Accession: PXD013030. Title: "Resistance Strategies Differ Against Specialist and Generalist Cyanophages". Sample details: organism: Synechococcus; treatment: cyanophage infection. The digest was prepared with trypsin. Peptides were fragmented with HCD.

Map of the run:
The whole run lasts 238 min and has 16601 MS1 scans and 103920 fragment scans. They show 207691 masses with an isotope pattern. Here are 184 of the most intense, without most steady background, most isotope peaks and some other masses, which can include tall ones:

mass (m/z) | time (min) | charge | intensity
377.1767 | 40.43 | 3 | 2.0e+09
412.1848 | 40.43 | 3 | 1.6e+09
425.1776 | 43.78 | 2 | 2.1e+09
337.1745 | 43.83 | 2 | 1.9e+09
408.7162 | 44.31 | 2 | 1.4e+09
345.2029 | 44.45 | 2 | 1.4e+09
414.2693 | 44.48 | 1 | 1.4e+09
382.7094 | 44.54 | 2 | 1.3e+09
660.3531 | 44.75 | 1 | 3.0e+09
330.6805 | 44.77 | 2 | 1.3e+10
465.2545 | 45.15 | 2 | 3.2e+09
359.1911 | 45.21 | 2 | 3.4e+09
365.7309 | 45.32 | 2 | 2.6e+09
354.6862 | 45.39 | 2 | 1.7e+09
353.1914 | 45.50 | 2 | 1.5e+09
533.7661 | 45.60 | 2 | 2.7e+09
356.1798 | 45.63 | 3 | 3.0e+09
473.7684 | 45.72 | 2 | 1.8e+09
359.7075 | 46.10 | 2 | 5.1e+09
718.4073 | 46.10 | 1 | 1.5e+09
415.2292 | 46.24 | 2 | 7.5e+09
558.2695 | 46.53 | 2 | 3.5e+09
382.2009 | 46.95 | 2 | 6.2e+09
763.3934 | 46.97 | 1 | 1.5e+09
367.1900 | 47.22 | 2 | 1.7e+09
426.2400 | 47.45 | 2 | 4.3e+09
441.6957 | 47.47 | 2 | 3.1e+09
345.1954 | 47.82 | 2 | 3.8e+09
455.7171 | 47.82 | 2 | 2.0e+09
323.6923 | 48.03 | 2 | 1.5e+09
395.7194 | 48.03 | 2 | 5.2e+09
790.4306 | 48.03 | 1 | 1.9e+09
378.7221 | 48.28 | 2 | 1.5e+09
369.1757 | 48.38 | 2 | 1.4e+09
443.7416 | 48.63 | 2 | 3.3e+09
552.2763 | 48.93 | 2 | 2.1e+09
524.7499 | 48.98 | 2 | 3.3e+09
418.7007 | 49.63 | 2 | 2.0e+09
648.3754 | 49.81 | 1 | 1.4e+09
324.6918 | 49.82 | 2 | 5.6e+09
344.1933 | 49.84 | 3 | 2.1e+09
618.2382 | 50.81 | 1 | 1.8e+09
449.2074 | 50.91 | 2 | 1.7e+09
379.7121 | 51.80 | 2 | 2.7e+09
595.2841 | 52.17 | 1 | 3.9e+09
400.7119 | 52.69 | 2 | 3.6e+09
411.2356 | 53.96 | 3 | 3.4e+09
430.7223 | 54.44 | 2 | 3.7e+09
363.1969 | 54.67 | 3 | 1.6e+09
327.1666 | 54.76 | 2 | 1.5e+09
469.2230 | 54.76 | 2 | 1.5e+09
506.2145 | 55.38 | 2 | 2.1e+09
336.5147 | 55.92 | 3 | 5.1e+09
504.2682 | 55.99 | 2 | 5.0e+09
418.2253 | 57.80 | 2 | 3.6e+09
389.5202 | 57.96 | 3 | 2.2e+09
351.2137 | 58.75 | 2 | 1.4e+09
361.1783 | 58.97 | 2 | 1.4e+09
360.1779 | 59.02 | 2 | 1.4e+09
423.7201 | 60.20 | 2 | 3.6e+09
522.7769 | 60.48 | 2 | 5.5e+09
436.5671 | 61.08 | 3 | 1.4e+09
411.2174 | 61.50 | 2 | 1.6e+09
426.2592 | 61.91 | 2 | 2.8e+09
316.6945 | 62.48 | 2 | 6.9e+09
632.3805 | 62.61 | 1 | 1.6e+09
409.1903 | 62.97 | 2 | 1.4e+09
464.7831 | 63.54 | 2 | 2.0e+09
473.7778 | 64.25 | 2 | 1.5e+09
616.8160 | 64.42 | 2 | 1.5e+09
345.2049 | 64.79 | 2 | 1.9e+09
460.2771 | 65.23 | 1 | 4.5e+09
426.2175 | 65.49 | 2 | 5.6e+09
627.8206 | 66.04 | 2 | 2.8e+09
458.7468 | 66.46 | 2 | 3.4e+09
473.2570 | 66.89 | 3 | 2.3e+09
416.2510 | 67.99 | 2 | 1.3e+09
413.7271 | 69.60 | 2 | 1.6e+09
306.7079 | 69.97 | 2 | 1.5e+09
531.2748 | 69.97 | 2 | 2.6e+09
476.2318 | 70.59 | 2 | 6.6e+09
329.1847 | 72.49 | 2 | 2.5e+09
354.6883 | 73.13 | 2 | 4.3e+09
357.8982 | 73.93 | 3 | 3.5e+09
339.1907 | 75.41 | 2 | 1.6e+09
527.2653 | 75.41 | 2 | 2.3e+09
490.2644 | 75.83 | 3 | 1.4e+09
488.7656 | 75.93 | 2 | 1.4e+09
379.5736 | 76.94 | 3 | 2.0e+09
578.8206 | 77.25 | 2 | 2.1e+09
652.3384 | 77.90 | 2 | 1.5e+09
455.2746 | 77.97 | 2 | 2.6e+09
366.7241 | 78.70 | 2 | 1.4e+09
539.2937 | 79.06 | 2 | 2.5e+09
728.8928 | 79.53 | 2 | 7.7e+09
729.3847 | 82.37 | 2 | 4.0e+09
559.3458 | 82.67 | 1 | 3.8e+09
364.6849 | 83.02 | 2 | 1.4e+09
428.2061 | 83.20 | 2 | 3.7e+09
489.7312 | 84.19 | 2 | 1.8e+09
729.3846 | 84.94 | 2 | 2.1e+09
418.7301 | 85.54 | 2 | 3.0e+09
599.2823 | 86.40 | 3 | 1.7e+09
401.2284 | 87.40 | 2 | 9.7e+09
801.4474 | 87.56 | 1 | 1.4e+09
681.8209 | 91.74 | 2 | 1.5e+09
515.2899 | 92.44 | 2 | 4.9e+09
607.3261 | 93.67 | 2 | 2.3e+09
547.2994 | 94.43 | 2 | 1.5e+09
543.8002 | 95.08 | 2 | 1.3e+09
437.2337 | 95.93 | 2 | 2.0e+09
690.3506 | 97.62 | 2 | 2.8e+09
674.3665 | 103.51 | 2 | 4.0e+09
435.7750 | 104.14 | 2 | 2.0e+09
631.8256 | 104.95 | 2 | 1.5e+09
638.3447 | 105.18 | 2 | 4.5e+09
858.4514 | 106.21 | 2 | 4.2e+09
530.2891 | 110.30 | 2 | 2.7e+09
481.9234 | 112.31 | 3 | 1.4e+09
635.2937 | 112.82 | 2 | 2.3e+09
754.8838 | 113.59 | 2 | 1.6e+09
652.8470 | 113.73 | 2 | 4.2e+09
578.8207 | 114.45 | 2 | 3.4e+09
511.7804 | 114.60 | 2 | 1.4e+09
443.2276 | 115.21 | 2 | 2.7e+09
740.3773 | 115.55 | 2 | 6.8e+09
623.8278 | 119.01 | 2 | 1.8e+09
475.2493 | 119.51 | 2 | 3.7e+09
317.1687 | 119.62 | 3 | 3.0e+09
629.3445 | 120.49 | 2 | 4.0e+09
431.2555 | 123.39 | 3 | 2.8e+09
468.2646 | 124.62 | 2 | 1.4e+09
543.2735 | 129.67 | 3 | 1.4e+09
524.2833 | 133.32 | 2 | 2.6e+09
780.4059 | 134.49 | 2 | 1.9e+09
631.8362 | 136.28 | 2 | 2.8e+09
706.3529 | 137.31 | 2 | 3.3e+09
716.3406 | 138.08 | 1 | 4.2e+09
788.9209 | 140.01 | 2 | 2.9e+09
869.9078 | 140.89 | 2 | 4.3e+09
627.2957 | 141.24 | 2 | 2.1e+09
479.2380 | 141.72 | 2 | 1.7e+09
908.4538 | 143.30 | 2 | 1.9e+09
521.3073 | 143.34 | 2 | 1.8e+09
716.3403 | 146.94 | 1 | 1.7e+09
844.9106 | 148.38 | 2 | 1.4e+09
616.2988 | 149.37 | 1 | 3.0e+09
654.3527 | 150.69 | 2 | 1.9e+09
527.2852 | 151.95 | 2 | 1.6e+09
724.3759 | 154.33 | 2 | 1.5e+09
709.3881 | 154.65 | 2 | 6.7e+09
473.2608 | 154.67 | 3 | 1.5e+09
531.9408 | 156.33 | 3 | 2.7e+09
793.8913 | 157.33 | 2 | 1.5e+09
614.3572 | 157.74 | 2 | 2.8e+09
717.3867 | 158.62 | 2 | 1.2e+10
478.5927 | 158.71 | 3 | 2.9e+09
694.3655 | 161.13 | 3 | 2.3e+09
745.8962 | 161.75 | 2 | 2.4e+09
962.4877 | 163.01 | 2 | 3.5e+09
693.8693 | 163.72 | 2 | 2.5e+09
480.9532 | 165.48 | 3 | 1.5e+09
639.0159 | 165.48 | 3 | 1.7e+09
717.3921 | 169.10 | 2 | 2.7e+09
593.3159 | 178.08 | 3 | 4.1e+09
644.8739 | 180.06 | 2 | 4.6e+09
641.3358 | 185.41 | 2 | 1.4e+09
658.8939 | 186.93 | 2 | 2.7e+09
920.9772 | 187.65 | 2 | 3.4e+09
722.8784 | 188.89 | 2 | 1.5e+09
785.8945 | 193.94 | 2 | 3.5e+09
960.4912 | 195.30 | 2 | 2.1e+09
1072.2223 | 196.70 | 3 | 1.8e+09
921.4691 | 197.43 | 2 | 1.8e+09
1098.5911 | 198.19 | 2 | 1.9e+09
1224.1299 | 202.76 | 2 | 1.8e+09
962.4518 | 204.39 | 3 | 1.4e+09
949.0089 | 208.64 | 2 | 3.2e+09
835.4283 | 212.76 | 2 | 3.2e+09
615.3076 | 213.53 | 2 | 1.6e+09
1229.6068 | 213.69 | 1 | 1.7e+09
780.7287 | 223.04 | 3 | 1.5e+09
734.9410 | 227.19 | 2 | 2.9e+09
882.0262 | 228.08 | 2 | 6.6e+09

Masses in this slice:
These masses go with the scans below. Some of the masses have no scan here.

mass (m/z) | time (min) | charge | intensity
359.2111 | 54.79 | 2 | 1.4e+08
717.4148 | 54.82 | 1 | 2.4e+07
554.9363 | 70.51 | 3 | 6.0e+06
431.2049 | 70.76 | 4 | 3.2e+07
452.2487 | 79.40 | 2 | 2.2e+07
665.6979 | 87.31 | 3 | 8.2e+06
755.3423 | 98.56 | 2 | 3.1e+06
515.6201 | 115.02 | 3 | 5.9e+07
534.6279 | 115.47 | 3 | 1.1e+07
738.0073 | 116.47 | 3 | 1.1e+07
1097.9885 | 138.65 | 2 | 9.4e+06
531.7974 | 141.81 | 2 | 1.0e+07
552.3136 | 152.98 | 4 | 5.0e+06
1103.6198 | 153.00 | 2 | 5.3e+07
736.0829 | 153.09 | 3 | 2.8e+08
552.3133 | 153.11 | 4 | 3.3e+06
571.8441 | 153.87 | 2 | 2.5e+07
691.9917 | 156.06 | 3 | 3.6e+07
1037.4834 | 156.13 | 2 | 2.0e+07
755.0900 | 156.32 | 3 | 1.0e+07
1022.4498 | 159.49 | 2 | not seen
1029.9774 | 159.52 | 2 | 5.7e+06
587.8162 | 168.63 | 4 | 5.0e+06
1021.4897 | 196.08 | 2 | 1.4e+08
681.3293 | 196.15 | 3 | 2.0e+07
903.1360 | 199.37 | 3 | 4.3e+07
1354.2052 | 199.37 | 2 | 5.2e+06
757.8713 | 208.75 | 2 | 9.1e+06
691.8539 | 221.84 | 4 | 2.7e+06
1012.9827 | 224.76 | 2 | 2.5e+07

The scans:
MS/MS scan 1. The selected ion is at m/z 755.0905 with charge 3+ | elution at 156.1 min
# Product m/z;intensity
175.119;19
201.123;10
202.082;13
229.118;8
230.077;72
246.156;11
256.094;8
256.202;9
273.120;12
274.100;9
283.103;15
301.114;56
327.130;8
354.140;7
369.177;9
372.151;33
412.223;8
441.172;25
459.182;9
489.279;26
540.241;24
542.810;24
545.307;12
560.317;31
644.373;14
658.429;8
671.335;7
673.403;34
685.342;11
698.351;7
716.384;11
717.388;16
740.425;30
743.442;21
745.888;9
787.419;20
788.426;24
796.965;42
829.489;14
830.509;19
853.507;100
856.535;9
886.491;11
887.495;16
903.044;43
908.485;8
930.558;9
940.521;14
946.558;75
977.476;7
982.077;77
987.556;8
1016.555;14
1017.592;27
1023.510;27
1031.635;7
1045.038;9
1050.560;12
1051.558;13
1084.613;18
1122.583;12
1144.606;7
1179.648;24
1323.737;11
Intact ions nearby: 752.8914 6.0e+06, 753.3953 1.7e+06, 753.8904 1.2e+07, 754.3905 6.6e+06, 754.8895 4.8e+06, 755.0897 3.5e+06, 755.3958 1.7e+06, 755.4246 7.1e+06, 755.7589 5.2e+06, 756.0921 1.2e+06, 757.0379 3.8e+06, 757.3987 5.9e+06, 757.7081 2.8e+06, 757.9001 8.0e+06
Best candidate: (cam)-DGAASVLIRPAAPGTGVIAGGSIR
Confidence in the match: low, 60%
Runners-up: D(cam)GAASVLIRPAAPGTGVIAGGSIR, very low, 10%
Fragments explained for the leading candidate:
m/z 175.119: y1
m/z 201.123: internal-SI
m/z 202.082: a2
m/z 230.077: b2
m/z 273.120: a3
m/z 283.103: b3-18
m/z 301.114: b3
m/z 354.140: b4-18
m/z 372.151: b4
m/z 441.172: b5-18
m/z 459.182: b5
m/z 489.279: y5
m/z 540.241: b6-18
m/z 542.810: y12^2
m/z 560.317: y6
m/z 671.335: b7
m/z 673.403: y7
m/z 740.425: y16^2
m/z 787.419: b17-17^2
m/z 796.965: y17^2
m/z 829.489: y9
m/z 853.507: y18^2
m/z 903.044: y19^2
m/z 940.521: b9
m/z 946.558: y20^2
m/z 982.077: y21^2
m/z 987.556: y11
m/z 1017.592: y22^2
m/z 1084.613: y12
m/z 1179.648: b12
m/z 1323.737: y15

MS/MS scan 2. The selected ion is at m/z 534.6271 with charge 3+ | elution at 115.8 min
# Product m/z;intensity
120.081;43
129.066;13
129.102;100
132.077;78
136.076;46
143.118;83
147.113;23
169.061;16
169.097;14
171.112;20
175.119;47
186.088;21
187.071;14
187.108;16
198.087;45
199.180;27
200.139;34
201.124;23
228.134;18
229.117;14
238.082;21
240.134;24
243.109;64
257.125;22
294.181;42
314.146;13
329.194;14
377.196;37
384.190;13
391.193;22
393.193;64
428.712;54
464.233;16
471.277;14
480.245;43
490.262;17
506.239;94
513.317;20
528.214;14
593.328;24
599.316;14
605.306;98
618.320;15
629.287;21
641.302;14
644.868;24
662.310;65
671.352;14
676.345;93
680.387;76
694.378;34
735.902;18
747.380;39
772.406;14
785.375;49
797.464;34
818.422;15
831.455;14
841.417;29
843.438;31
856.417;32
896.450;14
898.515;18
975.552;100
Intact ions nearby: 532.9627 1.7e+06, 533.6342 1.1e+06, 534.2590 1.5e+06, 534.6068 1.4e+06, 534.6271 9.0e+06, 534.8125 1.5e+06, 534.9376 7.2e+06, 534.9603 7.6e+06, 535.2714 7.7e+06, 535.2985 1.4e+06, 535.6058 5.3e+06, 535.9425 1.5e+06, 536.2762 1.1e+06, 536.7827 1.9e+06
Best candidate: (cam)-GQAGQKPALTIGEFK
Confidence in the match: medium, 70%
Peaks accounted for:
m/z 120.081: immonium F
m/z 129.102: y1-18
m/z 147.113: y1
m/z 243.109: b2
m/z 257.125: internal-QAG
m/z 294.181: y2
m/z 314.146: b3
m/z 480.245: y4
m/z 593.328: y5
m/z 644.868: y12^2
m/z 680.387: y13^2
m/z 694.378: y6
m/z 735.902: y14-17^2
m/z 975.552: y9

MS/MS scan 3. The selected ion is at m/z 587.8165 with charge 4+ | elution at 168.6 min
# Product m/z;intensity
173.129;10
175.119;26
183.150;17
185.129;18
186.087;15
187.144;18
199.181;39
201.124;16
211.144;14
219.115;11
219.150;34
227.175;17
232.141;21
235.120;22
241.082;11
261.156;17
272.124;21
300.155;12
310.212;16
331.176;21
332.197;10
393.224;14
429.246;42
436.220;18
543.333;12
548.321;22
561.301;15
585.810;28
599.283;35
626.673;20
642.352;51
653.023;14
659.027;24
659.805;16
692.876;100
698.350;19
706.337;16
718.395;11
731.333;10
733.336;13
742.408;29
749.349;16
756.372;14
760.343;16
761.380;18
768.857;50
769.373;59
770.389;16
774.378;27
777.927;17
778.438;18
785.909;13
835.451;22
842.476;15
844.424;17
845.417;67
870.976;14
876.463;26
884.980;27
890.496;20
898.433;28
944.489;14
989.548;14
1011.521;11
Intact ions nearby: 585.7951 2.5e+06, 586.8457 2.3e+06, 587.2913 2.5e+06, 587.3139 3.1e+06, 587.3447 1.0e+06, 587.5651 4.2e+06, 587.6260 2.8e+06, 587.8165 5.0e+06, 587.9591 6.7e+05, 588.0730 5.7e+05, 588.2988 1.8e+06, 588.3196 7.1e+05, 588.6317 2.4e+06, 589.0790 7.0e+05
Best candidate: EEIPHSVAVTIDRVEELPAGGK via the M+2 peak
Confidence in the match: high, 99%
Peaks accounted for:
m/z 186.087: internal-AGG
m/z 241.082: b2-18
m/z 261.156: y3
m/z 332.197: y4
m/z 429.246: y5
m/z 585.810: y11^2
m/z 626.673: y18^3
m/z 642.352: y12^2
m/z 659.027: y19^3
m/z 692.876: y13^2
m/z 742.408: y14^2
m/z 774.378: b7-18
m/z 777.927: y15^2
m/z 845.417: b8-18
m/z 870.976: y17^2
m/z 944.489: b9-18

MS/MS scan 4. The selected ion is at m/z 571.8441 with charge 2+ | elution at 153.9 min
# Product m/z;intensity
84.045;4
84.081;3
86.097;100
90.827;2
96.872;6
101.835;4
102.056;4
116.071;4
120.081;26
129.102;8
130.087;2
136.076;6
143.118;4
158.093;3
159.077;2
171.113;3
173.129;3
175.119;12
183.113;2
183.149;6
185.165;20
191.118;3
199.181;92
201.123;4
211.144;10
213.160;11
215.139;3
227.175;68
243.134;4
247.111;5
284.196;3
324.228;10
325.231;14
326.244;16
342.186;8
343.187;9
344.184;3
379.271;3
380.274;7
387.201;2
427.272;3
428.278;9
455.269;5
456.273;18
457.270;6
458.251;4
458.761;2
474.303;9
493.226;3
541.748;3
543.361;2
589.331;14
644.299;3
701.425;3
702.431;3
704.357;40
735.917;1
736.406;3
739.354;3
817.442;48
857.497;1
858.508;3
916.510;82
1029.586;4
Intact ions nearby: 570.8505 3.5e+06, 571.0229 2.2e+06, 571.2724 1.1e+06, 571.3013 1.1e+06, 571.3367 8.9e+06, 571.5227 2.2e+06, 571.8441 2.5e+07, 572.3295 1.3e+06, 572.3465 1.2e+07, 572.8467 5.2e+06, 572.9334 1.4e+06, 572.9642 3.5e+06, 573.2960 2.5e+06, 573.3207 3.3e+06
Best candidate: LIVIDDSIVR
Confidence in the match: high, 99%
Peaks accounted for:
m/z 86.097: immonium L/I
m/z 158.093: y1-17
m/z 173.129: internal-SI-28
m/z 175.119: y1
m/z 183.113: internal-SI-18
m/z 185.165: internal-IV-28
m/z 199.181: a2
m/z 201.123: internal-SI
m/z 213.160: internal-IV
m/z 227.175: b2
m/z 326.244: b3
m/z 458.761: y8^2
m/z 474.303: y4
m/z 589.331: y5
m/z 704.357: y6
m/z 817.442: y7
m/z 916.510: y8
m/z 1029.586: y9

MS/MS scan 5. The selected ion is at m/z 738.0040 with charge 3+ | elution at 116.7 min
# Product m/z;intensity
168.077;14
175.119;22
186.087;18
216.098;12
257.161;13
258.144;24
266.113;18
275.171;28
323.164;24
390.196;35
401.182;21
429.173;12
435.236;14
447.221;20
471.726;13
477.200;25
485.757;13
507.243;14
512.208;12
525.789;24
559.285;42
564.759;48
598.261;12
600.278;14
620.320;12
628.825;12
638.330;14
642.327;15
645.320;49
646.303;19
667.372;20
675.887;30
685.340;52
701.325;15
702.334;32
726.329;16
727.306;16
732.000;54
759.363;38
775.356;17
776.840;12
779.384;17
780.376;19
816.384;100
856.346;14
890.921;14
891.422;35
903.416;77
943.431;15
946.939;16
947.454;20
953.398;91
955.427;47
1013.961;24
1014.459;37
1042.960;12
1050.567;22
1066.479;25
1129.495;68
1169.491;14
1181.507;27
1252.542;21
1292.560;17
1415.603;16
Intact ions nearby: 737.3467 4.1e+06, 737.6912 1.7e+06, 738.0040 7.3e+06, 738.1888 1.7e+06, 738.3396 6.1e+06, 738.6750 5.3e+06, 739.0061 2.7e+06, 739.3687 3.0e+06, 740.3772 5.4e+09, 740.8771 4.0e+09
Best candidate: QGPYTLHYADYSGGGPTGDQK
Confidence in the match: high, 99%
Peaks accounted for:
m/z 168.077: b2-18
m/z 186.087: b2
m/z 257.161: y2-18
m/z 258.144: y2-17
m/z 266.113: b3-17
m/z 275.171: y2
m/z 323.164: y6^2
m/z 390.196: y3
m/z 429.173: b4-17
m/z 447.221: y4
m/z 471.726: b8-18^2
m/z 507.243: b9-18^2
m/z 564.759: b10-18^2
m/z 642.327: b6-18
m/z 645.320: y6
m/z 732.000: p-18^3
m/z 759.363: y8
m/z 776.840: y15^2
m/z 779.384: b7-18
m/z 816.384: y9
m/z 903.416: y10
m/z 943.431: b8-17
m/z 1013.961: y19^2
m/z 1014.459: b9-17
m/z 1066.479: y11
m/z 1129.495: b10-17
m/z 1181.507: y12
m/z 1252.542: y13
m/z 1292.560: b11-17
m/z 1415.603: y14

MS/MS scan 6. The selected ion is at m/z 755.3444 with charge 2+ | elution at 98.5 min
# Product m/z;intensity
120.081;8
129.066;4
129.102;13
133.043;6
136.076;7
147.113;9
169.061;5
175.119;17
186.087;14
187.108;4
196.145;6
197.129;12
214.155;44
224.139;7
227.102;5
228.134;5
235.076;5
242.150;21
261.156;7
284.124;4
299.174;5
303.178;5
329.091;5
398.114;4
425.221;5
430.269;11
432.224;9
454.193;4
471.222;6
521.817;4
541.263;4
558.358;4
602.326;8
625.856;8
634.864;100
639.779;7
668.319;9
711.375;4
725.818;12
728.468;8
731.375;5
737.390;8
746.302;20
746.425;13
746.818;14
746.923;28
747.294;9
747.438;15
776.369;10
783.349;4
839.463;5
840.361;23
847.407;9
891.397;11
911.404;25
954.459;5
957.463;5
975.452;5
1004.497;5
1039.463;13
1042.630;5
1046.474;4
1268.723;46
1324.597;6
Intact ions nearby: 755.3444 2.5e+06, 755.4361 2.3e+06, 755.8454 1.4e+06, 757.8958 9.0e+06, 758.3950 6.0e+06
Best candidate: GQGDLQAGDGFAAM(ox)R
Confidence in the match: high, 99%
Peaks accounted for:
m/z 120.081: immonium F
m/z 169.061: b2-17
m/z 175.119: y1
m/z 186.087: b2
m/z 454.193: b5-17
m/z 471.222: b5
m/z 668.319: y6
m/z 776.369: y8-64
m/z 783.349: y7
m/z 840.361: y8
m/z 847.407: y9-64
m/z 911.404: y9
m/z 1039.463: y10
m/z 1324.597: y13

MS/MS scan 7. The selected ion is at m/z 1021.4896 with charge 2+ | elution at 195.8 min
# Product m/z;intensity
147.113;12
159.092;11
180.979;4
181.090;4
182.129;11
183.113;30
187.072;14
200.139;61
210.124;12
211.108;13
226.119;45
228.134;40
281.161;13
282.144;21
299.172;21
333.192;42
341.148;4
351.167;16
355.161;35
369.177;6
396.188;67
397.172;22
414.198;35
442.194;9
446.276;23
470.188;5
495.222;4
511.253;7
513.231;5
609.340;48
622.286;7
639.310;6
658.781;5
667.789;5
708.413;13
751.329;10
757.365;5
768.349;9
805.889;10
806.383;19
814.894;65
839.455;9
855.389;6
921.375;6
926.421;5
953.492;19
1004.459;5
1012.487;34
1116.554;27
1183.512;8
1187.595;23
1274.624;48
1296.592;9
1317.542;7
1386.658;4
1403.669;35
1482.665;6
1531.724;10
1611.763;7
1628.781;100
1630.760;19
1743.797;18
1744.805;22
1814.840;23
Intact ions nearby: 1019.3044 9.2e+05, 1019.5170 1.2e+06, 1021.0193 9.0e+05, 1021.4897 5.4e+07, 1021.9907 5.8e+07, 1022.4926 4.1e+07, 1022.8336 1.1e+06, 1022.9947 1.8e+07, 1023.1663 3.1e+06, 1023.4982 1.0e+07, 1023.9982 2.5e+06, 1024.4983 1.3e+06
Best candidate: QVADPQESAYNMVYLWK
Confidence in the match: high, 99%
Peaks accounted for:
m/z 147.113: y1
m/z 159.092: immonium W
m/z 187.072: internal-AD
m/z 200.139: a2
m/z 210.124: b2-18
m/z 211.108: b2-17
m/z 226.119: internal-PQ
m/z 228.134: b2
m/z 281.161: b3-18
m/z 282.144: b3-17
m/z 299.172: b3
m/z 333.192: y2
m/z 341.148: internal-DPQ
m/z 355.161: internal-PQE
m/z 396.188: b4-18
m/z 397.172: b4-17
m/z 414.198: b4
m/z 442.194: internal-PQES
m/z 446.276: y3
m/z 470.188: internal-DPQE
m/z 511.253: b5
m/z 513.231: internal-PQESA
m/z 609.340: y4
m/z 622.286: b6-17
m/z 639.310: b6
m/z 708.413: y5
m/z 751.329: b7-17
m/z 757.365: y12-18^2
m/z 768.349: b7
m/z 805.889: y13-18^2
m/z 806.383: y13-17^2
m/z 814.894: y13^2
m/z 839.455: y6
m/z 855.389: b8
m/z 926.421: b9
m/z 953.492: y7
m/z 1012.487: p-18^2
m/z 1116.554: y8
m/z 1187.595: y9
m/z 1274.624: y10
m/z 1317.542: b12-17
m/z 1403.669: y11
m/z 1531.724: y12
m/z 1611.763: y13-17
m/z 1628.781: y13
m/z 1743.797: y14
m/z 1744.805: y14+i
m/z 1814.840: y15

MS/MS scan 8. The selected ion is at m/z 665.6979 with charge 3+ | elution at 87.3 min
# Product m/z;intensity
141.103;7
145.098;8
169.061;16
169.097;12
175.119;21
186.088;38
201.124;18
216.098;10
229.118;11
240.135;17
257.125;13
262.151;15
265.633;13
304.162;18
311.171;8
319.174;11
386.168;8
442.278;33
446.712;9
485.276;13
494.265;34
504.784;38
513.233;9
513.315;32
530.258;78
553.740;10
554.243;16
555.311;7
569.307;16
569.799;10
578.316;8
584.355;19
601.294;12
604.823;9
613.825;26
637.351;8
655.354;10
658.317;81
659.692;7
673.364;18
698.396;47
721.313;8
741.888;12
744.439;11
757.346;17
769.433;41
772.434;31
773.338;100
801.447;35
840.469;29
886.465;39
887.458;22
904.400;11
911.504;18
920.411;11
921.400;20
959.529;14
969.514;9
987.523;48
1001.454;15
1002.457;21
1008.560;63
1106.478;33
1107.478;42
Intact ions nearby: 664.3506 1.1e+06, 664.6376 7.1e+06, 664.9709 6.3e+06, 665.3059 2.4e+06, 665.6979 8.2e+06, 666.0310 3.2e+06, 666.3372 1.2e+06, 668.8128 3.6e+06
Best candidate: RGTAVTSVNTPAAANAAPVAR
Confidence in the match: high, 99%
Peaks accounted for:
m/z 141.103: internal-PA-28
m/z 169.097: internal-PA
m/z 175.119: y1
m/z 186.088: internal-AN
m/z 201.124: internal-VT
m/z 216.098: internal-NT
m/z 240.135: internal-PAA
m/z 257.125: internal-AAN
m/z 311.171: internal-PAAA
m/z 442.278: y4
m/z 494.265: b10^2
m/z 504.784: y11^2
m/z 513.315: y5
m/z 555.311: y12^2
m/z 569.307: b6-17
m/z 569.799: b12-17^2
m/z 584.355: y6
m/z 604.823: b13-18^2
m/z 613.825: b13^2
m/z 655.354: b7-18
m/z 659.692: p-18^3
m/z 673.364: b7
m/z 698.396: y7
m/z 741.888: b16^2
m/z 744.439: a8
m/z 769.433: y8
m/z 772.434: b8
m/z 840.469: y9
m/z 911.504: y10
m/z 959.529: a10
m/z 969.514: b10-18
m/z 987.523: b10
m/z 1008.560: y11

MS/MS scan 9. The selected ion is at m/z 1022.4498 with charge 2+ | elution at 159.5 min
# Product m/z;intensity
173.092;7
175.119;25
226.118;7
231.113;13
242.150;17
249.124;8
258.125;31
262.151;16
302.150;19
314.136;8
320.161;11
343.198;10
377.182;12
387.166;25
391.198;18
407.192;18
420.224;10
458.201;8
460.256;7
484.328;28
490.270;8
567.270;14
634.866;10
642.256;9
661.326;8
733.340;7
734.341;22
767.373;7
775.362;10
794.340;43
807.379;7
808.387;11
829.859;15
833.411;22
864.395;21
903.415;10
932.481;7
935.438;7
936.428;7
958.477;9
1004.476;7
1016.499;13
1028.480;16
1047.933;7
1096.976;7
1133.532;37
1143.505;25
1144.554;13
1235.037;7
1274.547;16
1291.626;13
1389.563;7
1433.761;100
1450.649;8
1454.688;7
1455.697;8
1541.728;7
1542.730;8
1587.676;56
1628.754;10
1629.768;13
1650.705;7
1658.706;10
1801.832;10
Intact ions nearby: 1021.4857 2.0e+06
Best candidate: AWEAPTDMNGYFAQTGER
Confidence in the match: fairly high, 90%
Peaks accounted for:
m/z 175.119: y1
m/z 258.125: b2
m/z 387.166: b3
m/z 458.201: b4
m/z 661.326: y6
m/z 1028.480: y9

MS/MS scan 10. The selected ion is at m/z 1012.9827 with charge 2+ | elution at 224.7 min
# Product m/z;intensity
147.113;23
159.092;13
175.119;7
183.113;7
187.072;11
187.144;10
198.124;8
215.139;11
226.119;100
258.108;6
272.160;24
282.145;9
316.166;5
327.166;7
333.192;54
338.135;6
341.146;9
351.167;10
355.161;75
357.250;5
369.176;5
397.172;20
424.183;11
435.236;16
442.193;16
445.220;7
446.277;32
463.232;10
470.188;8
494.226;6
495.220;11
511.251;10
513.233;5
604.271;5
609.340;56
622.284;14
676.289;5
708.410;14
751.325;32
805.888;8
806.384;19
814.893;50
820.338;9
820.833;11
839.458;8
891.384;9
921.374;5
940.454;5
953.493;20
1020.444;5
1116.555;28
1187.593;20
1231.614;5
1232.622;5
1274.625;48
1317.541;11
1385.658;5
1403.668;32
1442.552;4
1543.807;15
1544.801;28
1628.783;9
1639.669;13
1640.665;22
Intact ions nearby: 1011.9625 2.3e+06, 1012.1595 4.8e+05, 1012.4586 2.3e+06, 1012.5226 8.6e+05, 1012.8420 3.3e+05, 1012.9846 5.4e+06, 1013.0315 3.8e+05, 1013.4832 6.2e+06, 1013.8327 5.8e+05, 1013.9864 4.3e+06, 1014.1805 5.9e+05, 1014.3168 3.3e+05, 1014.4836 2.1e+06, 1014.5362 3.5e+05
Relative to scan 7, this peptide measures about 17.01 Da lighter. Recurring here: scan 7's y5, y7, y8, y9, y10, y11, y13 and y13^2. Shifted by that mass: scan 7's b6 to 622.284, b7 to 751.325.
Best candidate: (pyro)-QVADPQESAYNMVYLWK
Confidence in the match: fairly high, 90%
Peaks accounted for:
m/z 147.113: y1
m/z 159.092: immonium W
m/z 183.113: a2
m/z 187.072: internal-AD
m/z 198.124: internal-PQ-28
m/z 226.119: internal-PQ
m/z 258.108: internal-QE
m/z 282.145: b3
m/z 316.166: y2-17
m/z 333.192: y2
m/z 341.146: internal-DPQ
m/z 355.161: internal-PQE
m/z 369.176: a4
m/z 397.172: b4
m/z 442.193: internal-PQES
m/z 446.277: y3
m/z 463.232: internal-YLW
m/z 470.188: internal-DPQE
m/z 494.226: b5
m/z 513.233: internal-PQESA
m/z 604.271: b6-18
m/z 609.340: y4
m/z 622.284: b6
m/z 708.410: y5
m/z 751.325: b7
m/z 805.888: y13-18^2
m/z 806.384: y13-17^2
m/z 814.893: y13^2
m/z 891.384: b9-18
m/z 953.493: y7
m/z 1116.555: y8
m/z 1187.593: y9
m/z 1274.625: y10
m/z 1317.541: b12
m/z 1385.658: y11-18
m/z 1403.668: y11
m/z 1628.783: y13

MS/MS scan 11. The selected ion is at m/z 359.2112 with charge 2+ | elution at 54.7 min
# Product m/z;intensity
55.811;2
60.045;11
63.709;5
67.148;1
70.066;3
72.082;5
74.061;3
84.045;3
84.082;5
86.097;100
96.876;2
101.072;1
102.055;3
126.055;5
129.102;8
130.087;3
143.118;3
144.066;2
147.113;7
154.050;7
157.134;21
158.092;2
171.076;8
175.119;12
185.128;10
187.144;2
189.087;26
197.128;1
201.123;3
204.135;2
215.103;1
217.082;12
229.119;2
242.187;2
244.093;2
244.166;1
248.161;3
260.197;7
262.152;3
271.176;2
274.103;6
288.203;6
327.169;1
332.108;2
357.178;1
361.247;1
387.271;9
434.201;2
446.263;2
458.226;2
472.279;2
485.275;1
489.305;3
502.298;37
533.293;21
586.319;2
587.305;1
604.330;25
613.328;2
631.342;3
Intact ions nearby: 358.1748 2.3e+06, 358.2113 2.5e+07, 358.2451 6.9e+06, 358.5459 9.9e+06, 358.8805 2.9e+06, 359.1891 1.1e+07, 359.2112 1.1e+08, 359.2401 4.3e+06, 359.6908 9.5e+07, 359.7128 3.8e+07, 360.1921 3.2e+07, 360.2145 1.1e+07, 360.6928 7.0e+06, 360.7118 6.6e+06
Best candidate: LASGELK
Confidence in the match: high, 99%
Peaks accounted for:
m/z 60.045: immonium S
m/z 84.045: immonium E-18
m/z 84.082: immonium K-17
m/z 86.097: immonium L/I
m/z 102.055: immonium E
m/z 129.102: y1-18
m/z 130.087: y1-17
m/z 147.113: y1
m/z 157.134: a2
m/z 185.128: b2
m/z 242.187: y2-18
m/z 244.166: a3
m/z 260.197: y2
m/z 274.103: internal-SGE
m/z 446.263: y4
m/z 458.226: b5
m/z 533.293: y5
m/z 586.319: y6-18
m/z 587.305: y6-17
m/z 604.330: y6

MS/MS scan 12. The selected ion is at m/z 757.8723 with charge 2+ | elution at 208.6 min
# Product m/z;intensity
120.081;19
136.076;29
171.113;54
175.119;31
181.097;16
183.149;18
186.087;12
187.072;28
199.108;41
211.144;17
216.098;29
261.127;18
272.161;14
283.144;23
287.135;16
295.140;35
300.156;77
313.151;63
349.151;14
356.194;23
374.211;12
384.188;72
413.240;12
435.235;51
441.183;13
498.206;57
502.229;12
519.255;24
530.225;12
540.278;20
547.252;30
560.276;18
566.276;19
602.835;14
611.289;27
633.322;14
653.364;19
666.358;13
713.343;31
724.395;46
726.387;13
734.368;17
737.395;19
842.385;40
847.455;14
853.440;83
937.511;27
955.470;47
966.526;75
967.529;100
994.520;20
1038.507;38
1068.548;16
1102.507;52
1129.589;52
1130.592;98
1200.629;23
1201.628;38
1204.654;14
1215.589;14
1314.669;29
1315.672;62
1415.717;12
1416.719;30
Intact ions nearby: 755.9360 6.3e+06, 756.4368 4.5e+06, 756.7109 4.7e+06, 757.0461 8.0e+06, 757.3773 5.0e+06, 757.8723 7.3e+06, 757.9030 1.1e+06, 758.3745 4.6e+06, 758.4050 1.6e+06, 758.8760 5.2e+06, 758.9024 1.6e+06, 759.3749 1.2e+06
Best candidate: DALIM(ox)LEFMPYR
Confidence in the match: high, 99%
Peaks accounted for:
m/z 120.081: immonium F
m/z 136.076: immonium Y
m/z 175.119: y1
m/z 187.072: b2
m/z 272.161: a3
m/z 300.156: b3
m/z 374.211: internal-LIM(ox)
m/z 413.240: b4
m/z 435.235: y3
m/z 560.276: b5
m/z 566.276: y4
m/z 713.343: y5
m/z 842.385: y6
m/z 955.470: y7
m/z 1038.507: y8-64
m/z 1102.507: y8
m/z 1215.589: y9

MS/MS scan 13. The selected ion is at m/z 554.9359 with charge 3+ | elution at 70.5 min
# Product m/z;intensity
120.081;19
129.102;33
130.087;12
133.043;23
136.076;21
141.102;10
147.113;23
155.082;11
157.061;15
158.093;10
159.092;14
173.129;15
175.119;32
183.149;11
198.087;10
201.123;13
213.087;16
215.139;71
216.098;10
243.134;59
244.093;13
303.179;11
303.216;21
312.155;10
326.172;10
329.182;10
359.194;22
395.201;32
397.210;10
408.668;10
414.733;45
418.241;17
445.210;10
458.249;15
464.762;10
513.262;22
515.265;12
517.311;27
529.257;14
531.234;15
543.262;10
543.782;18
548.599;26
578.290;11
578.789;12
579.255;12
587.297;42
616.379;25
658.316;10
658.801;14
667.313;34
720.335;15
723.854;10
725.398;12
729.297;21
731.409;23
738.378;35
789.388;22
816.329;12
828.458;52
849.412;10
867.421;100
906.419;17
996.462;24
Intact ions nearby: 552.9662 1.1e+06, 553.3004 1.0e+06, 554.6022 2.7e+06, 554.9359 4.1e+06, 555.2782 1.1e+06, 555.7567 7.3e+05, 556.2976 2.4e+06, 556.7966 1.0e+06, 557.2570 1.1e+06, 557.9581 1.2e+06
Best candidate: not identified

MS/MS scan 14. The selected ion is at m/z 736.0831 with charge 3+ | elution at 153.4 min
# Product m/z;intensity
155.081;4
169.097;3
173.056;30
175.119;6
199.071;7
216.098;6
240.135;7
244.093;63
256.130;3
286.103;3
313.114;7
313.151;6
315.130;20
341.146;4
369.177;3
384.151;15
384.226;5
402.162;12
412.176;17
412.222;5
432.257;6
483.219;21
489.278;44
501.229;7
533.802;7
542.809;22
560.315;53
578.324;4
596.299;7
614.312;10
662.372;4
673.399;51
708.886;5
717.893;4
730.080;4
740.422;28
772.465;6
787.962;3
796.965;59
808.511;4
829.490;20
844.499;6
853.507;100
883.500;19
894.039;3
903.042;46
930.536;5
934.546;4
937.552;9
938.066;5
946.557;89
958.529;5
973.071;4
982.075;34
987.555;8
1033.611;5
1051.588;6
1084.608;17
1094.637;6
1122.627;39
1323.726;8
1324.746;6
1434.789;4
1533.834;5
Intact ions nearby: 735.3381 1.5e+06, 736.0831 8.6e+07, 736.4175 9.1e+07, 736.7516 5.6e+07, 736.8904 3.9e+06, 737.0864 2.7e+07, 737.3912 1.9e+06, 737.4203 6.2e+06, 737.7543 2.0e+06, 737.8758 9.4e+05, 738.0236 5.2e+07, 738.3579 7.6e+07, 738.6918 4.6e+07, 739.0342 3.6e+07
Best candidate: DGAASVLIRPAAPGTGVIAGGSIR
Confidence in the match: high, 99%
Peaks accounted for:
m/z 155.081: internal-PG
m/z 169.097: internal-PA
m/z 173.056: b2
m/z 175.119: y1
m/z 216.098: a3
m/z 240.135: internal-PAA
m/z 244.093: b3
m/z 256.130: internal-PGT
m/z 313.151: internal-PGTG
m/z 315.130: b4
m/z 384.151: b5-18
m/z 402.162: b5
m/z 412.222: internal-PGTGV
m/z 432.257: y4
m/z 483.219: b6-18
m/z 489.278: y5
m/z 501.229: b6
m/z 533.802: y12-18^2
m/z 542.809: y12^2
m/z 560.315: y6
m/z 578.324: y13^2
m/z 596.299: b7-18
m/z 614.312: b7
m/z 662.372: y15^2
m/z 673.399: y7
m/z 708.886: b16-18^2
m/z 717.893: b16^2
m/z 730.080: p-18^3
m/z 740.422: y16^2
m/z 772.465: y8
m/z 787.962: y17-18^2
m/z 796.965: y17^2
m/z 829.490: y9
m/z 844.499: y18-18^2
m/z 853.507: y18^2
m/z 883.500: b9
m/z 894.039: y19-18^2
m/z 903.042: y19^2
m/z 930.536: y10
m/z 937.552: y20-18^2
m/z 946.557: y20^2
m/z 973.071: y21-18^2
m/z 982.075: y21^2
m/z 987.555: y11
m/z 1051.588: b11
m/z 1084.608: y12
m/z 1094.637: a12
m/z 1122.627: b12
m/z 1323.726: y15
m/z 1533.834: b17

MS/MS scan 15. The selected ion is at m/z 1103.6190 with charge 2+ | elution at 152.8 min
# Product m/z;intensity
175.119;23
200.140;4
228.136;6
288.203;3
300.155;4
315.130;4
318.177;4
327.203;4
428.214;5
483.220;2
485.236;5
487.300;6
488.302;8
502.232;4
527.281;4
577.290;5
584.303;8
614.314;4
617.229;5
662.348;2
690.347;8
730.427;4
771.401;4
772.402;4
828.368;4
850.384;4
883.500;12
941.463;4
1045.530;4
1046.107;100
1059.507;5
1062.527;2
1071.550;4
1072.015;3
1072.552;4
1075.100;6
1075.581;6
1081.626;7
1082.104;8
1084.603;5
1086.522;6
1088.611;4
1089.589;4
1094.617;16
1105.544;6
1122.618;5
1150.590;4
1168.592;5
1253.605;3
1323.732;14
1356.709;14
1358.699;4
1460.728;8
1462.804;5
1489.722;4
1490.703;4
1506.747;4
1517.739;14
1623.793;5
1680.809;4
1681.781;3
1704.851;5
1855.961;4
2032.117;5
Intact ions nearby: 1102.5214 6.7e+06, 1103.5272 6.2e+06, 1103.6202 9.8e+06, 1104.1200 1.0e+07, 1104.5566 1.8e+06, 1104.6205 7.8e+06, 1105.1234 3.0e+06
Same neutral mass as scan 14, at another charge. Shared peaks include scan 14's b4, b7, b9, b12, y1, y12 and y15.
Best candidate: DGAASVLIRPAAPGTGVIAGGSIR
Confidence in the match: fairly high, 90%
Peaks accounted for:
m/z 175.119: y1
m/z 288.203: y2
m/z 315.130: b4
m/z 483.220: b6-18
m/z 614.314: b7
m/z 883.500: b9
m/z 1046.107: y23^2
m/z 1084.603: y12
m/z 1094.617: p-18^2
m/z 1122.618: b12
m/z 1323.732: y15
m/z 1462.804: y16-17
m/z 2032.117: b23

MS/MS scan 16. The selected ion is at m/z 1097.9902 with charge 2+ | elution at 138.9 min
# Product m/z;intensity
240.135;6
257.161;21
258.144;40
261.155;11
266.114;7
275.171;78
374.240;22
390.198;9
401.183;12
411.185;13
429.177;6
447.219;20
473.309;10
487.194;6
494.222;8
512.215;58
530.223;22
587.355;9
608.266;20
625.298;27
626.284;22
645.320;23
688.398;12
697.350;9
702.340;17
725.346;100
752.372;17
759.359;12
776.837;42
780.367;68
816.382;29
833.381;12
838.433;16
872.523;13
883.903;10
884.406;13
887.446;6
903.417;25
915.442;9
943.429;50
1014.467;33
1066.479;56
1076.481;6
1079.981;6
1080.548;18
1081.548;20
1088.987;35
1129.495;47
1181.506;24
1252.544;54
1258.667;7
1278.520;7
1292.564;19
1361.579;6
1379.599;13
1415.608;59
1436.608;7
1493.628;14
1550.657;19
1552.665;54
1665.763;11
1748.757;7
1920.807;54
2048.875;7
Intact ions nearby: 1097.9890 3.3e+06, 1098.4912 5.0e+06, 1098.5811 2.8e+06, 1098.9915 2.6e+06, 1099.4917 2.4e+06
Relative to scan 5, this peptide measures about 17.02 Da lighter. Recurring here: scan 5's y8, y9, y10, y11, y12, y13, y14 and y15^2.
Best candidate: (pyro)-QGPYTLHYADYSGGGPTGDQK
Confidence in the match: high, 99%
Peaks accounted for:
m/z 257.161: y2-18
m/z 258.144: y2-17
m/z 266.114: b3
m/z 275.171: y2
m/z 390.198: y3
m/z 401.183: a4
m/z 429.177: b4
m/z 447.219: y4
m/z 487.194: internal-HYAD
m/z 512.215: b5-18
m/z 530.223: b5
m/z 625.298: b6-18
m/z 626.284: b6-17
m/z 645.320: y6
m/z 702.340: y7
m/z 752.372: a7
m/z 759.359: y8
m/z 776.837: y15^2
m/z 780.367: b7
m/z 816.382: y9
m/z 833.381: y16^2
m/z 883.903: y17^2
m/z 884.406: y17^2+i
m/z 903.417: y10
m/z 915.442: a8
m/z 943.429: b8
m/z 1014.467: b9
m/z 1066.479: y11
m/z 1088.987: p-18^2
m/z 1129.495: b10
m/z 1181.506: y12
m/z 1252.544: y13
m/z 1292.564: b11
m/z 1361.579: b12-18
m/z 1379.599: b12
m/z 1415.608: y14
m/z 1436.608: b13
m/z 1493.628: b14
m/z 1550.657: b15
m/z 1552.665: y15
m/z 1665.763: y16
m/z 1748.757: b17
m/z 1920.807: b19
m/z 2048.875: b20

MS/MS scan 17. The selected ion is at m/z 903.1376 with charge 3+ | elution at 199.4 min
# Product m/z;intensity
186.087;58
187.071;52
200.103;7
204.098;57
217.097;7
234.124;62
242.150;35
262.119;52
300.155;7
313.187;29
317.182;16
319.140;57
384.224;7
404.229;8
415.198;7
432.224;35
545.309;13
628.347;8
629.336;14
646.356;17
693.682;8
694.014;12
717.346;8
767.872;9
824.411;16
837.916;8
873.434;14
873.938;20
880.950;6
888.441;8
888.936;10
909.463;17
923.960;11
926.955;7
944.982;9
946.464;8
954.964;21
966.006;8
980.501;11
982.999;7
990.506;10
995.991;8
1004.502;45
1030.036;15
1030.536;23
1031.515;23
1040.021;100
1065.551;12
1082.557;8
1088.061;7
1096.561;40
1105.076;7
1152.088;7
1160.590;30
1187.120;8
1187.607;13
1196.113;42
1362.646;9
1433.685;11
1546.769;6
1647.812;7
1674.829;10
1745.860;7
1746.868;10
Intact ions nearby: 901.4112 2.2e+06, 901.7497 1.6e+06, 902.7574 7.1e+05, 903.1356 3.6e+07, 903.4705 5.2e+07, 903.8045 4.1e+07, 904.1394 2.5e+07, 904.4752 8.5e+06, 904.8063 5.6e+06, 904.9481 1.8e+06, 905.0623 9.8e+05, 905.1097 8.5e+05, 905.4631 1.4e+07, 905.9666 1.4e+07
Best candidate: NFGLLTPIEQHHAETYGVALQALQG
Confidence in the match: high, 98%
Peaks accounted for:
m/z 186.087: y2-18
m/z 187.071: y2-17
m/z 200.103: internal-QA
m/z 204.098: y2
m/z 234.124: a2
m/z 242.150: internal-LQ
m/z 262.119: b2
m/z 300.155: y3-17
m/z 313.187: internal-ALQ
m/z 317.182: y3
m/z 319.140: b3
m/z 384.224: internal-ALQA
m/z 404.229: a4
m/z 415.198: b4-17
m/z 432.224: b4
m/z 545.309: b5
m/z 628.347: b6-18
m/z 629.336: b6-17
m/z 646.356: b6
m/z 954.964: b17^2
m/z 982.999: y18^2
m/z 995.991: b18-17^2
m/z 1004.502: b18^2
m/z 1031.515: y19^2
m/z 1040.021: b19^2
m/z 1096.561: b20^2
m/z 1160.590: b21^2
m/z 1196.113: b22^2

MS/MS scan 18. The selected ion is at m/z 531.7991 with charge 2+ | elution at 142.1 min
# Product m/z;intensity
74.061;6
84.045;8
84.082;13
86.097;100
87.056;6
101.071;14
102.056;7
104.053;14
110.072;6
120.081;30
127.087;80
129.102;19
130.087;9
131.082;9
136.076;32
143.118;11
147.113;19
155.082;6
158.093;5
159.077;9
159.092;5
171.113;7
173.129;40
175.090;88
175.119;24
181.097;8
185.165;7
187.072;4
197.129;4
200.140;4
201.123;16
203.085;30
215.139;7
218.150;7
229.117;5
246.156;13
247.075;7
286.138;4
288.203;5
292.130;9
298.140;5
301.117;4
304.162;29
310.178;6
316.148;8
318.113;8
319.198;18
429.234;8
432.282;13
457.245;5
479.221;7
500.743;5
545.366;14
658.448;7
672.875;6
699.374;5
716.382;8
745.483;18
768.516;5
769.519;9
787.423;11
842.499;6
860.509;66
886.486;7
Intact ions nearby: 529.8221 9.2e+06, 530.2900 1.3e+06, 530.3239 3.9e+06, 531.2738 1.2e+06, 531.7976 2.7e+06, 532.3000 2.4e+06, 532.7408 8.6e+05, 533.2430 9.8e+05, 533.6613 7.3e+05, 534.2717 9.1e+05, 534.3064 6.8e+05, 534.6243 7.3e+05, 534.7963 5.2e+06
Best candidate: AMDSLLLTAK
Confidence in the match: high, 99%
Peaks accounted for:
m/z 74.061: immonium T
m/z 84.082: immonium K-17
m/z 86.097: immonium L/I
m/z 104.053: immonium M
m/z 129.102: y1-18
m/z 130.087: y1-17
m/z 147.113: y1
m/z 175.090: a2
m/z 197.129: internal-LT-18
m/z 200.140: y2-18
m/z 201.123: y2-17
m/z 203.085: b2
m/z 215.139: internal-LT
m/z 218.150: y2
m/z 247.075: internal-MD
m/z 298.140: internal-DSL-18
m/z 316.148: internal-DSL
m/z 318.113: b3
m/z 319.198: y3
m/z 429.234: internal-DSLL
m/z 432.282: y4
m/z 545.366: y5
m/z 658.448: y6
m/z 745.483: y7
m/z 842.499: y8-18
m/z 860.509: y8

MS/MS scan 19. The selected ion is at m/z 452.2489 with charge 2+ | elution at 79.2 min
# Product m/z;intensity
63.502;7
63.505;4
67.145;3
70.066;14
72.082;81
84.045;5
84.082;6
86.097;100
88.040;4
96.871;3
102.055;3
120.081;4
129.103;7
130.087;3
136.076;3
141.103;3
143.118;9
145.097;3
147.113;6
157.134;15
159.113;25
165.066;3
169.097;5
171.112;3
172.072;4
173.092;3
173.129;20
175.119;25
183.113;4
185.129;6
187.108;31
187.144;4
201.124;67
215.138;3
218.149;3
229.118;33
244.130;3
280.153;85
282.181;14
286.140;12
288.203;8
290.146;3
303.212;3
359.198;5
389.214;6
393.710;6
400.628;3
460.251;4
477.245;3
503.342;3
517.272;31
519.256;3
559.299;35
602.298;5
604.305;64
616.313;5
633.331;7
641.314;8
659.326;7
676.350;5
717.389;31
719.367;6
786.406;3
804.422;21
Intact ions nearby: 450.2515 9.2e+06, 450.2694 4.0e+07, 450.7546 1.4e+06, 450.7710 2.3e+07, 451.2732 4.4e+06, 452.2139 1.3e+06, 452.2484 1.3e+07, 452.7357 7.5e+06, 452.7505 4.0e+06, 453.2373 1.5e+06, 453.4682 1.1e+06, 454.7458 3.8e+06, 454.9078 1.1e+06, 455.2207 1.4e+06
Best candidate: VSLSGAVDR
Confidence in the match: high, 99%
Peaks accounted for:
m/z 72.082: immonium V
m/z 86.097: immonium L/I
m/z 88.040: immonium D
m/z 143.118: internal-AV-28
m/z 159.113: a2
m/z 169.097: b2-18
m/z 171.112: internal-AV
m/z 173.129: internal-SL-28
m/z 175.119: y1
m/z 183.113: internal-SL-18
m/z 187.108: b2
m/z 201.124: internal-SL
m/z 282.181: b3-18
m/z 286.140: internal-AVD
m/z 290.146: y2
m/z 359.198: y7^2
m/z 389.214: y3
m/z 393.710: y8-18^2
m/z 460.251: y4
m/z 517.272: y5
m/z 604.305: y6
m/z 717.389: y7
m/z 786.406: y8-18
m/z 804.422: y8

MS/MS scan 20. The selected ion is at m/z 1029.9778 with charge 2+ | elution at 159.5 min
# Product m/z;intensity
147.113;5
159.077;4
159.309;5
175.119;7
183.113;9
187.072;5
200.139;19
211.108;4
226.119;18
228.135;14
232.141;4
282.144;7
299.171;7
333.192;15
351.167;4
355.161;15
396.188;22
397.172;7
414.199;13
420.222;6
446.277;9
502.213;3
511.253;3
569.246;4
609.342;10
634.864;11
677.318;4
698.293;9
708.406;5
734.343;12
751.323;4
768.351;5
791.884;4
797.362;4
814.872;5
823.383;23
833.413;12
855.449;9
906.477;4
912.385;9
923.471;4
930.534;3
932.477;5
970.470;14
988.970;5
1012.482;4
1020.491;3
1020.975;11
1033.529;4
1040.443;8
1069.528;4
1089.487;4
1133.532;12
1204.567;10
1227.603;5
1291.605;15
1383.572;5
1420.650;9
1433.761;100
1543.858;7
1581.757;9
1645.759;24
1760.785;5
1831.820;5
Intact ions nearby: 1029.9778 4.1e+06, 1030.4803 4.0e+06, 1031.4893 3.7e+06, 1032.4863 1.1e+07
Compared with scan 7, the neutral mass is about 16.98 Da heavier. Shared peaks include that scan's b4, b5, b7, y1, y2, y3, y4 and y5. Shifted by that mass: scan 7's y7 to 970.470, y8 to 1133.532, y9 to 1204.567, y10 to 1291.605, y11 to 1420.650.
Best candidate: QVADPQESAYN(deam)M(ox)VYLWK
Confidence in the match: high, 99%
Peaks accounted for:
m/z 147.113: y1
m/z 159.077: internal-SA
m/z 187.072: internal-AD
m/z 200.139: a2
m/z 211.108: b2-17
m/z 226.119: internal-PQ
m/z 228.135: b2
m/z 282.144: b3-17
m/z 299.171: b3
m/z 333.192: y2
m/z 355.161: internal-PQE
m/z 396.188: b4-18
m/z 397.172: b4-17
m/z 414.199: b4
m/z 446.277: y3
m/z 511.253: b5
m/z 609.342: y4
m/z 708.406: y5
m/z 751.323: b7-17
m/z 768.351: b7
m/z 814.872: y13-17^2
m/z 823.383: y13^2
m/z 855.449: y6
m/z 906.477: y7-64
m/z 970.470: y7
m/z 1020.975: p-18^2
m/z 1089.487: b10
m/z 1133.532: y8
m/z 1204.567: y9
m/z 1227.603: y10-64
m/z 1291.605: y10
m/z 1420.650: y11
m/z 1581.757: y13-64
m/z 1645.759: y13
m/z 1760.785: y14
m/z 1831.820: y15

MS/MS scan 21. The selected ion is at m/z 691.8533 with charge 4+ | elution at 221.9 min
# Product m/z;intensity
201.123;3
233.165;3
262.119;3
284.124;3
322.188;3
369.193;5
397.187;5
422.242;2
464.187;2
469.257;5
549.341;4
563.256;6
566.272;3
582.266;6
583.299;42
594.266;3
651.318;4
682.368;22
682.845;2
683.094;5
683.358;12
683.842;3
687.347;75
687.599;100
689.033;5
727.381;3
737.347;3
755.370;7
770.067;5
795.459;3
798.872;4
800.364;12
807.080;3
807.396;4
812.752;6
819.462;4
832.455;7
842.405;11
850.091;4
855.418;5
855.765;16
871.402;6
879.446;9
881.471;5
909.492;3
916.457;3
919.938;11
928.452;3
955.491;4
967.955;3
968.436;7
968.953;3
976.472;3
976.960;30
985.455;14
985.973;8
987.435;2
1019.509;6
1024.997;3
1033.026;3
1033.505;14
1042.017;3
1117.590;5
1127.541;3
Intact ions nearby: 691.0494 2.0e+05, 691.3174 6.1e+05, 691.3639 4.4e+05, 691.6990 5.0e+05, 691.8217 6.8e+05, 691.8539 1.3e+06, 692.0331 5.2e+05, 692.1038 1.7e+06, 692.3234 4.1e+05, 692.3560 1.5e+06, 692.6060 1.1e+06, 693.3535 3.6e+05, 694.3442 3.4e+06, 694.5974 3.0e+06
Best candidate: QAEQQDRFPERVELENLVNFFR
Confidence in the match: high, 99%
Peaks accounted for:
m/z 262.119: internal-NF
m/z 322.188: y2
m/z 469.257: y3
m/z 566.272: y4-17
m/z 583.299: y4
m/z 682.368: y5
m/z 687.347: p-18^4
m/z 687.599: p-17^4
m/z 689.033: y16^3
m/z 727.381: y17^3
m/z 770.067: y18^3
m/z 795.459: y6
m/z 798.872: b13-17^2
m/z 807.396: b13^2
m/z 812.752: y19^3
m/z 855.418: b14-17^2
m/z 855.765: y20^3
m/z 879.446: y21^3
m/z 881.471: y14^2
m/z 909.492: y7
m/z 919.938: b15-17^2
m/z 928.452: b15^2
m/z 976.472: b16-18^2
m/z 976.960: b16-17^2
m/z 1033.505: b17-17^2
m/z 1042.017: b17^2

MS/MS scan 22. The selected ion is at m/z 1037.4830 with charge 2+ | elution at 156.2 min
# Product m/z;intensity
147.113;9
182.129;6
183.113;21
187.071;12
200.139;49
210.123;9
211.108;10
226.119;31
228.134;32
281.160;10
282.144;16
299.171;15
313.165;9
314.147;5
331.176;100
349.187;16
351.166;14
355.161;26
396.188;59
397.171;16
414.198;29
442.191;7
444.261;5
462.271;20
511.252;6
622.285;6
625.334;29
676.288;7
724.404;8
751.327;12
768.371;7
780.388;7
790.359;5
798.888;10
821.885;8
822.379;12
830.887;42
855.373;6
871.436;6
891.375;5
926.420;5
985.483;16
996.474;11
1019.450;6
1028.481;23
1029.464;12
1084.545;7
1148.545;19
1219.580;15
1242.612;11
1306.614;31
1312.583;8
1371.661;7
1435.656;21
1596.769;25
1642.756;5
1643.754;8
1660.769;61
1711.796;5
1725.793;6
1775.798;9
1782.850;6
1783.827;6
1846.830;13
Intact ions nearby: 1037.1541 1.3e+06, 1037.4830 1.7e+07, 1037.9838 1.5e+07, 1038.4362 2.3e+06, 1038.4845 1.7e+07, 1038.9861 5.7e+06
Relative to scan 20, the neutral mass is about 15.01 Da heavier. The peaks in common include scan 20's b2, b3, b4, b5 and y1. Shifted by that mass: that scan's y7 to 985.483, y8 to 1148.545, y9 to 1219.580, y10 to 1306.614, y11 to 1435.656.
Best candidate: QVADPQESAYNM(ox)VYLW(ox)K
Confidence in the match: fairly high, 90%
Peaks accounted for:
m/z 147.113: y1
m/z 187.071: internal-AD
m/z 200.139: a2
m/z 210.123: b2-18
m/z 211.108: b2-17
m/z 226.119: internal-PQ
m/z 228.134: b2
m/z 281.160: b3-18
m/z 282.144: b3-17
m/z 299.171: b3
m/z 331.176: y2-18
m/z 349.187: y2
m/z 355.161: internal-PQE
m/z 396.188: b4-18
m/z 397.171: b4-17
m/z 414.198: b4
m/z 442.191: internal-PQES
m/z 444.261: y3-18
m/z 462.271: y3
m/z 511.252: b5
m/z 622.285: b6-17
m/z 625.334: y4
m/z 724.404: y5
m/z 751.327: b7-17
m/z 798.888: y13-64^2
m/z 821.885: y13-18^2
m/z 822.379: y13-17^2
m/z 830.887: y13^2
m/z 871.436: y6
m/z 926.420: b9
m/z 985.483: y7
m/z 1028.481: p-18^2
m/z 1084.545: y8-64
m/z 1148.545: y8
m/z 1219.580: y9
m/z 1242.612: y10-64
m/z 1306.614: y10
m/z 1371.661: y11-64
m/z 1435.656: y11
m/z 1596.769: y13-64
m/z 1642.756: y13-18
m/z 1643.754: y13-17
m/z 1660.769: y13
m/z 1711.796: y14-64
m/z 1725.793: b15
m/z 1775.798: y14
m/z 1846.830: y15

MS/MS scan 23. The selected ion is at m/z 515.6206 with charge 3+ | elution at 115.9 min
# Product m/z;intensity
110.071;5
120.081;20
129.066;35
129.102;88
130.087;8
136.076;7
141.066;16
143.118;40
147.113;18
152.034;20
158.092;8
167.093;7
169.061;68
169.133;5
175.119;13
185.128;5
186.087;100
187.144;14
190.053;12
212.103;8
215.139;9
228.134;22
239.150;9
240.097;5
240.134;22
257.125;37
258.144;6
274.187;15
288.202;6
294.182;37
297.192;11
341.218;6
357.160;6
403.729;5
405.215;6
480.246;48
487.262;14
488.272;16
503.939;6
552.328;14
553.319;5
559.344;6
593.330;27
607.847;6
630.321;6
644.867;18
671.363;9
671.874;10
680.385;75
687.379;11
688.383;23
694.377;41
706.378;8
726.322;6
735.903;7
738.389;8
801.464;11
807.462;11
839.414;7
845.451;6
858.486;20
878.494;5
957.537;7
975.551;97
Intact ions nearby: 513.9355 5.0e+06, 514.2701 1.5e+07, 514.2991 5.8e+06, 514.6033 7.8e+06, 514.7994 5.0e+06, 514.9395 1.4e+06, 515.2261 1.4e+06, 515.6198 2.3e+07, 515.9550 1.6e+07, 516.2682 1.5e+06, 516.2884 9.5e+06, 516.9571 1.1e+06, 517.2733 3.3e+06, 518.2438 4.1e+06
Best candidate: GQAGQKPALTIGEFK
Confidence in the match: high, 99%
Peaks accounted for:
m/z 120.081: immonium F
m/z 129.066: internal-AG
m/z 129.102: y1-18
m/z 130.087: y1-17
m/z 147.113: y1
m/z 158.092: a2
m/z 169.061: b2-17
m/z 185.128: internal-AL
m/z 186.087: b2
m/z 187.144: internal-LT-28
m/z 215.139: internal-LT
m/z 240.097: b3-17
m/z 257.125: b3
m/z 294.182: y2
m/z 297.192: internal-KPA
m/z 405.215: y3-18
m/z 480.246: y4
m/z 552.328: y10^2
m/z 593.330: y5
m/z 607.847: y11-17^2
m/z 644.867: y12^2
m/z 671.874: y13-17^2
m/z 680.385: y13^2
m/z 694.377: y6
m/z 735.903: y14-17^2
m/z 738.389: b8
m/z 807.462: y7
m/z 878.494: y8
m/z 957.537: y9-18
m/z 975.551: y9

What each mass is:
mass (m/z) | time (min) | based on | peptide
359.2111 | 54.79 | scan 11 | LASGELK
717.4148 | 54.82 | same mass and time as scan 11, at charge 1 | LASGELK
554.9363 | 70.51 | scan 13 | no label
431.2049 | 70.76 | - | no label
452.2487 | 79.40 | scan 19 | VSLSGAVDR
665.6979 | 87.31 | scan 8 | RGTAVTSVNTPAAANAAPVAR
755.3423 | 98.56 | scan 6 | GQGDLQAGDGFAAM(ox)R
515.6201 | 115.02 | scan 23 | GQAGQKPALTIGEFK
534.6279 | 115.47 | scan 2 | (cam)-GQAGQKPALTIGEFK (uncertain)
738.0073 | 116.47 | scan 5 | QGPYTLHYADYSGGGPTGDQK
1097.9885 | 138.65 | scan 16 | (pyro)-QGPYTLHYADYSGGGPTGDQK
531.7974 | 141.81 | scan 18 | AMDSLLLTAK
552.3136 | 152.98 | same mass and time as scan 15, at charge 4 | DGAASVLIRPAAPGTGVIAGGSIR
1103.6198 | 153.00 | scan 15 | DGAASVLIRPAAPGTGVIAGGSIR
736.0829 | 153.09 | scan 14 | DGAASVLIRPAAPGTGVIAGGSIR
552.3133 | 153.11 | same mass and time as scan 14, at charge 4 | DGAASVLIRPAAPGTGVIAGGSIR
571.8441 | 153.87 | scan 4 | LIVIDDSIVR
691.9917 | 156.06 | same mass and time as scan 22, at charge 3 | QVADPQESAYNM(ox)VYLW(ox)K
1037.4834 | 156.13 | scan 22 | QVADPQESAYNM(ox)VYLW(ox)K
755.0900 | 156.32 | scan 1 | (cam)-DGAASVLIRPAAPGTGVIAGGSIR (uncertain)
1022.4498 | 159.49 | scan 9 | AWEAPTDMNGYFAQTGER
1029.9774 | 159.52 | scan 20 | QVADPQESAYN(deam)M(ox)VYLWK
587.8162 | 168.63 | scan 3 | EEIPHSVAVTIDRVEELPAGGK via the M+2 peak
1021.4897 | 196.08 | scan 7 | QVADPQESAYNMVYLWK
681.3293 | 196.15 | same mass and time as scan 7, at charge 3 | QVADPQESAYNMVYLWK
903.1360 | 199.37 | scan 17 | NFGLLTPIEQHHAETYGVALQALQG
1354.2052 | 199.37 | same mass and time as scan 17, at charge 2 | NFGLLTPIEQHHAETYGVALQALQG
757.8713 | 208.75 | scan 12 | DALIM(ox)LEFMPYR
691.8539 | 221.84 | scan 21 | QAEQQDRFPERVELENLVNFFR
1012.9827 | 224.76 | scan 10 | (pyro)-QVADPQESAYNMVYLWK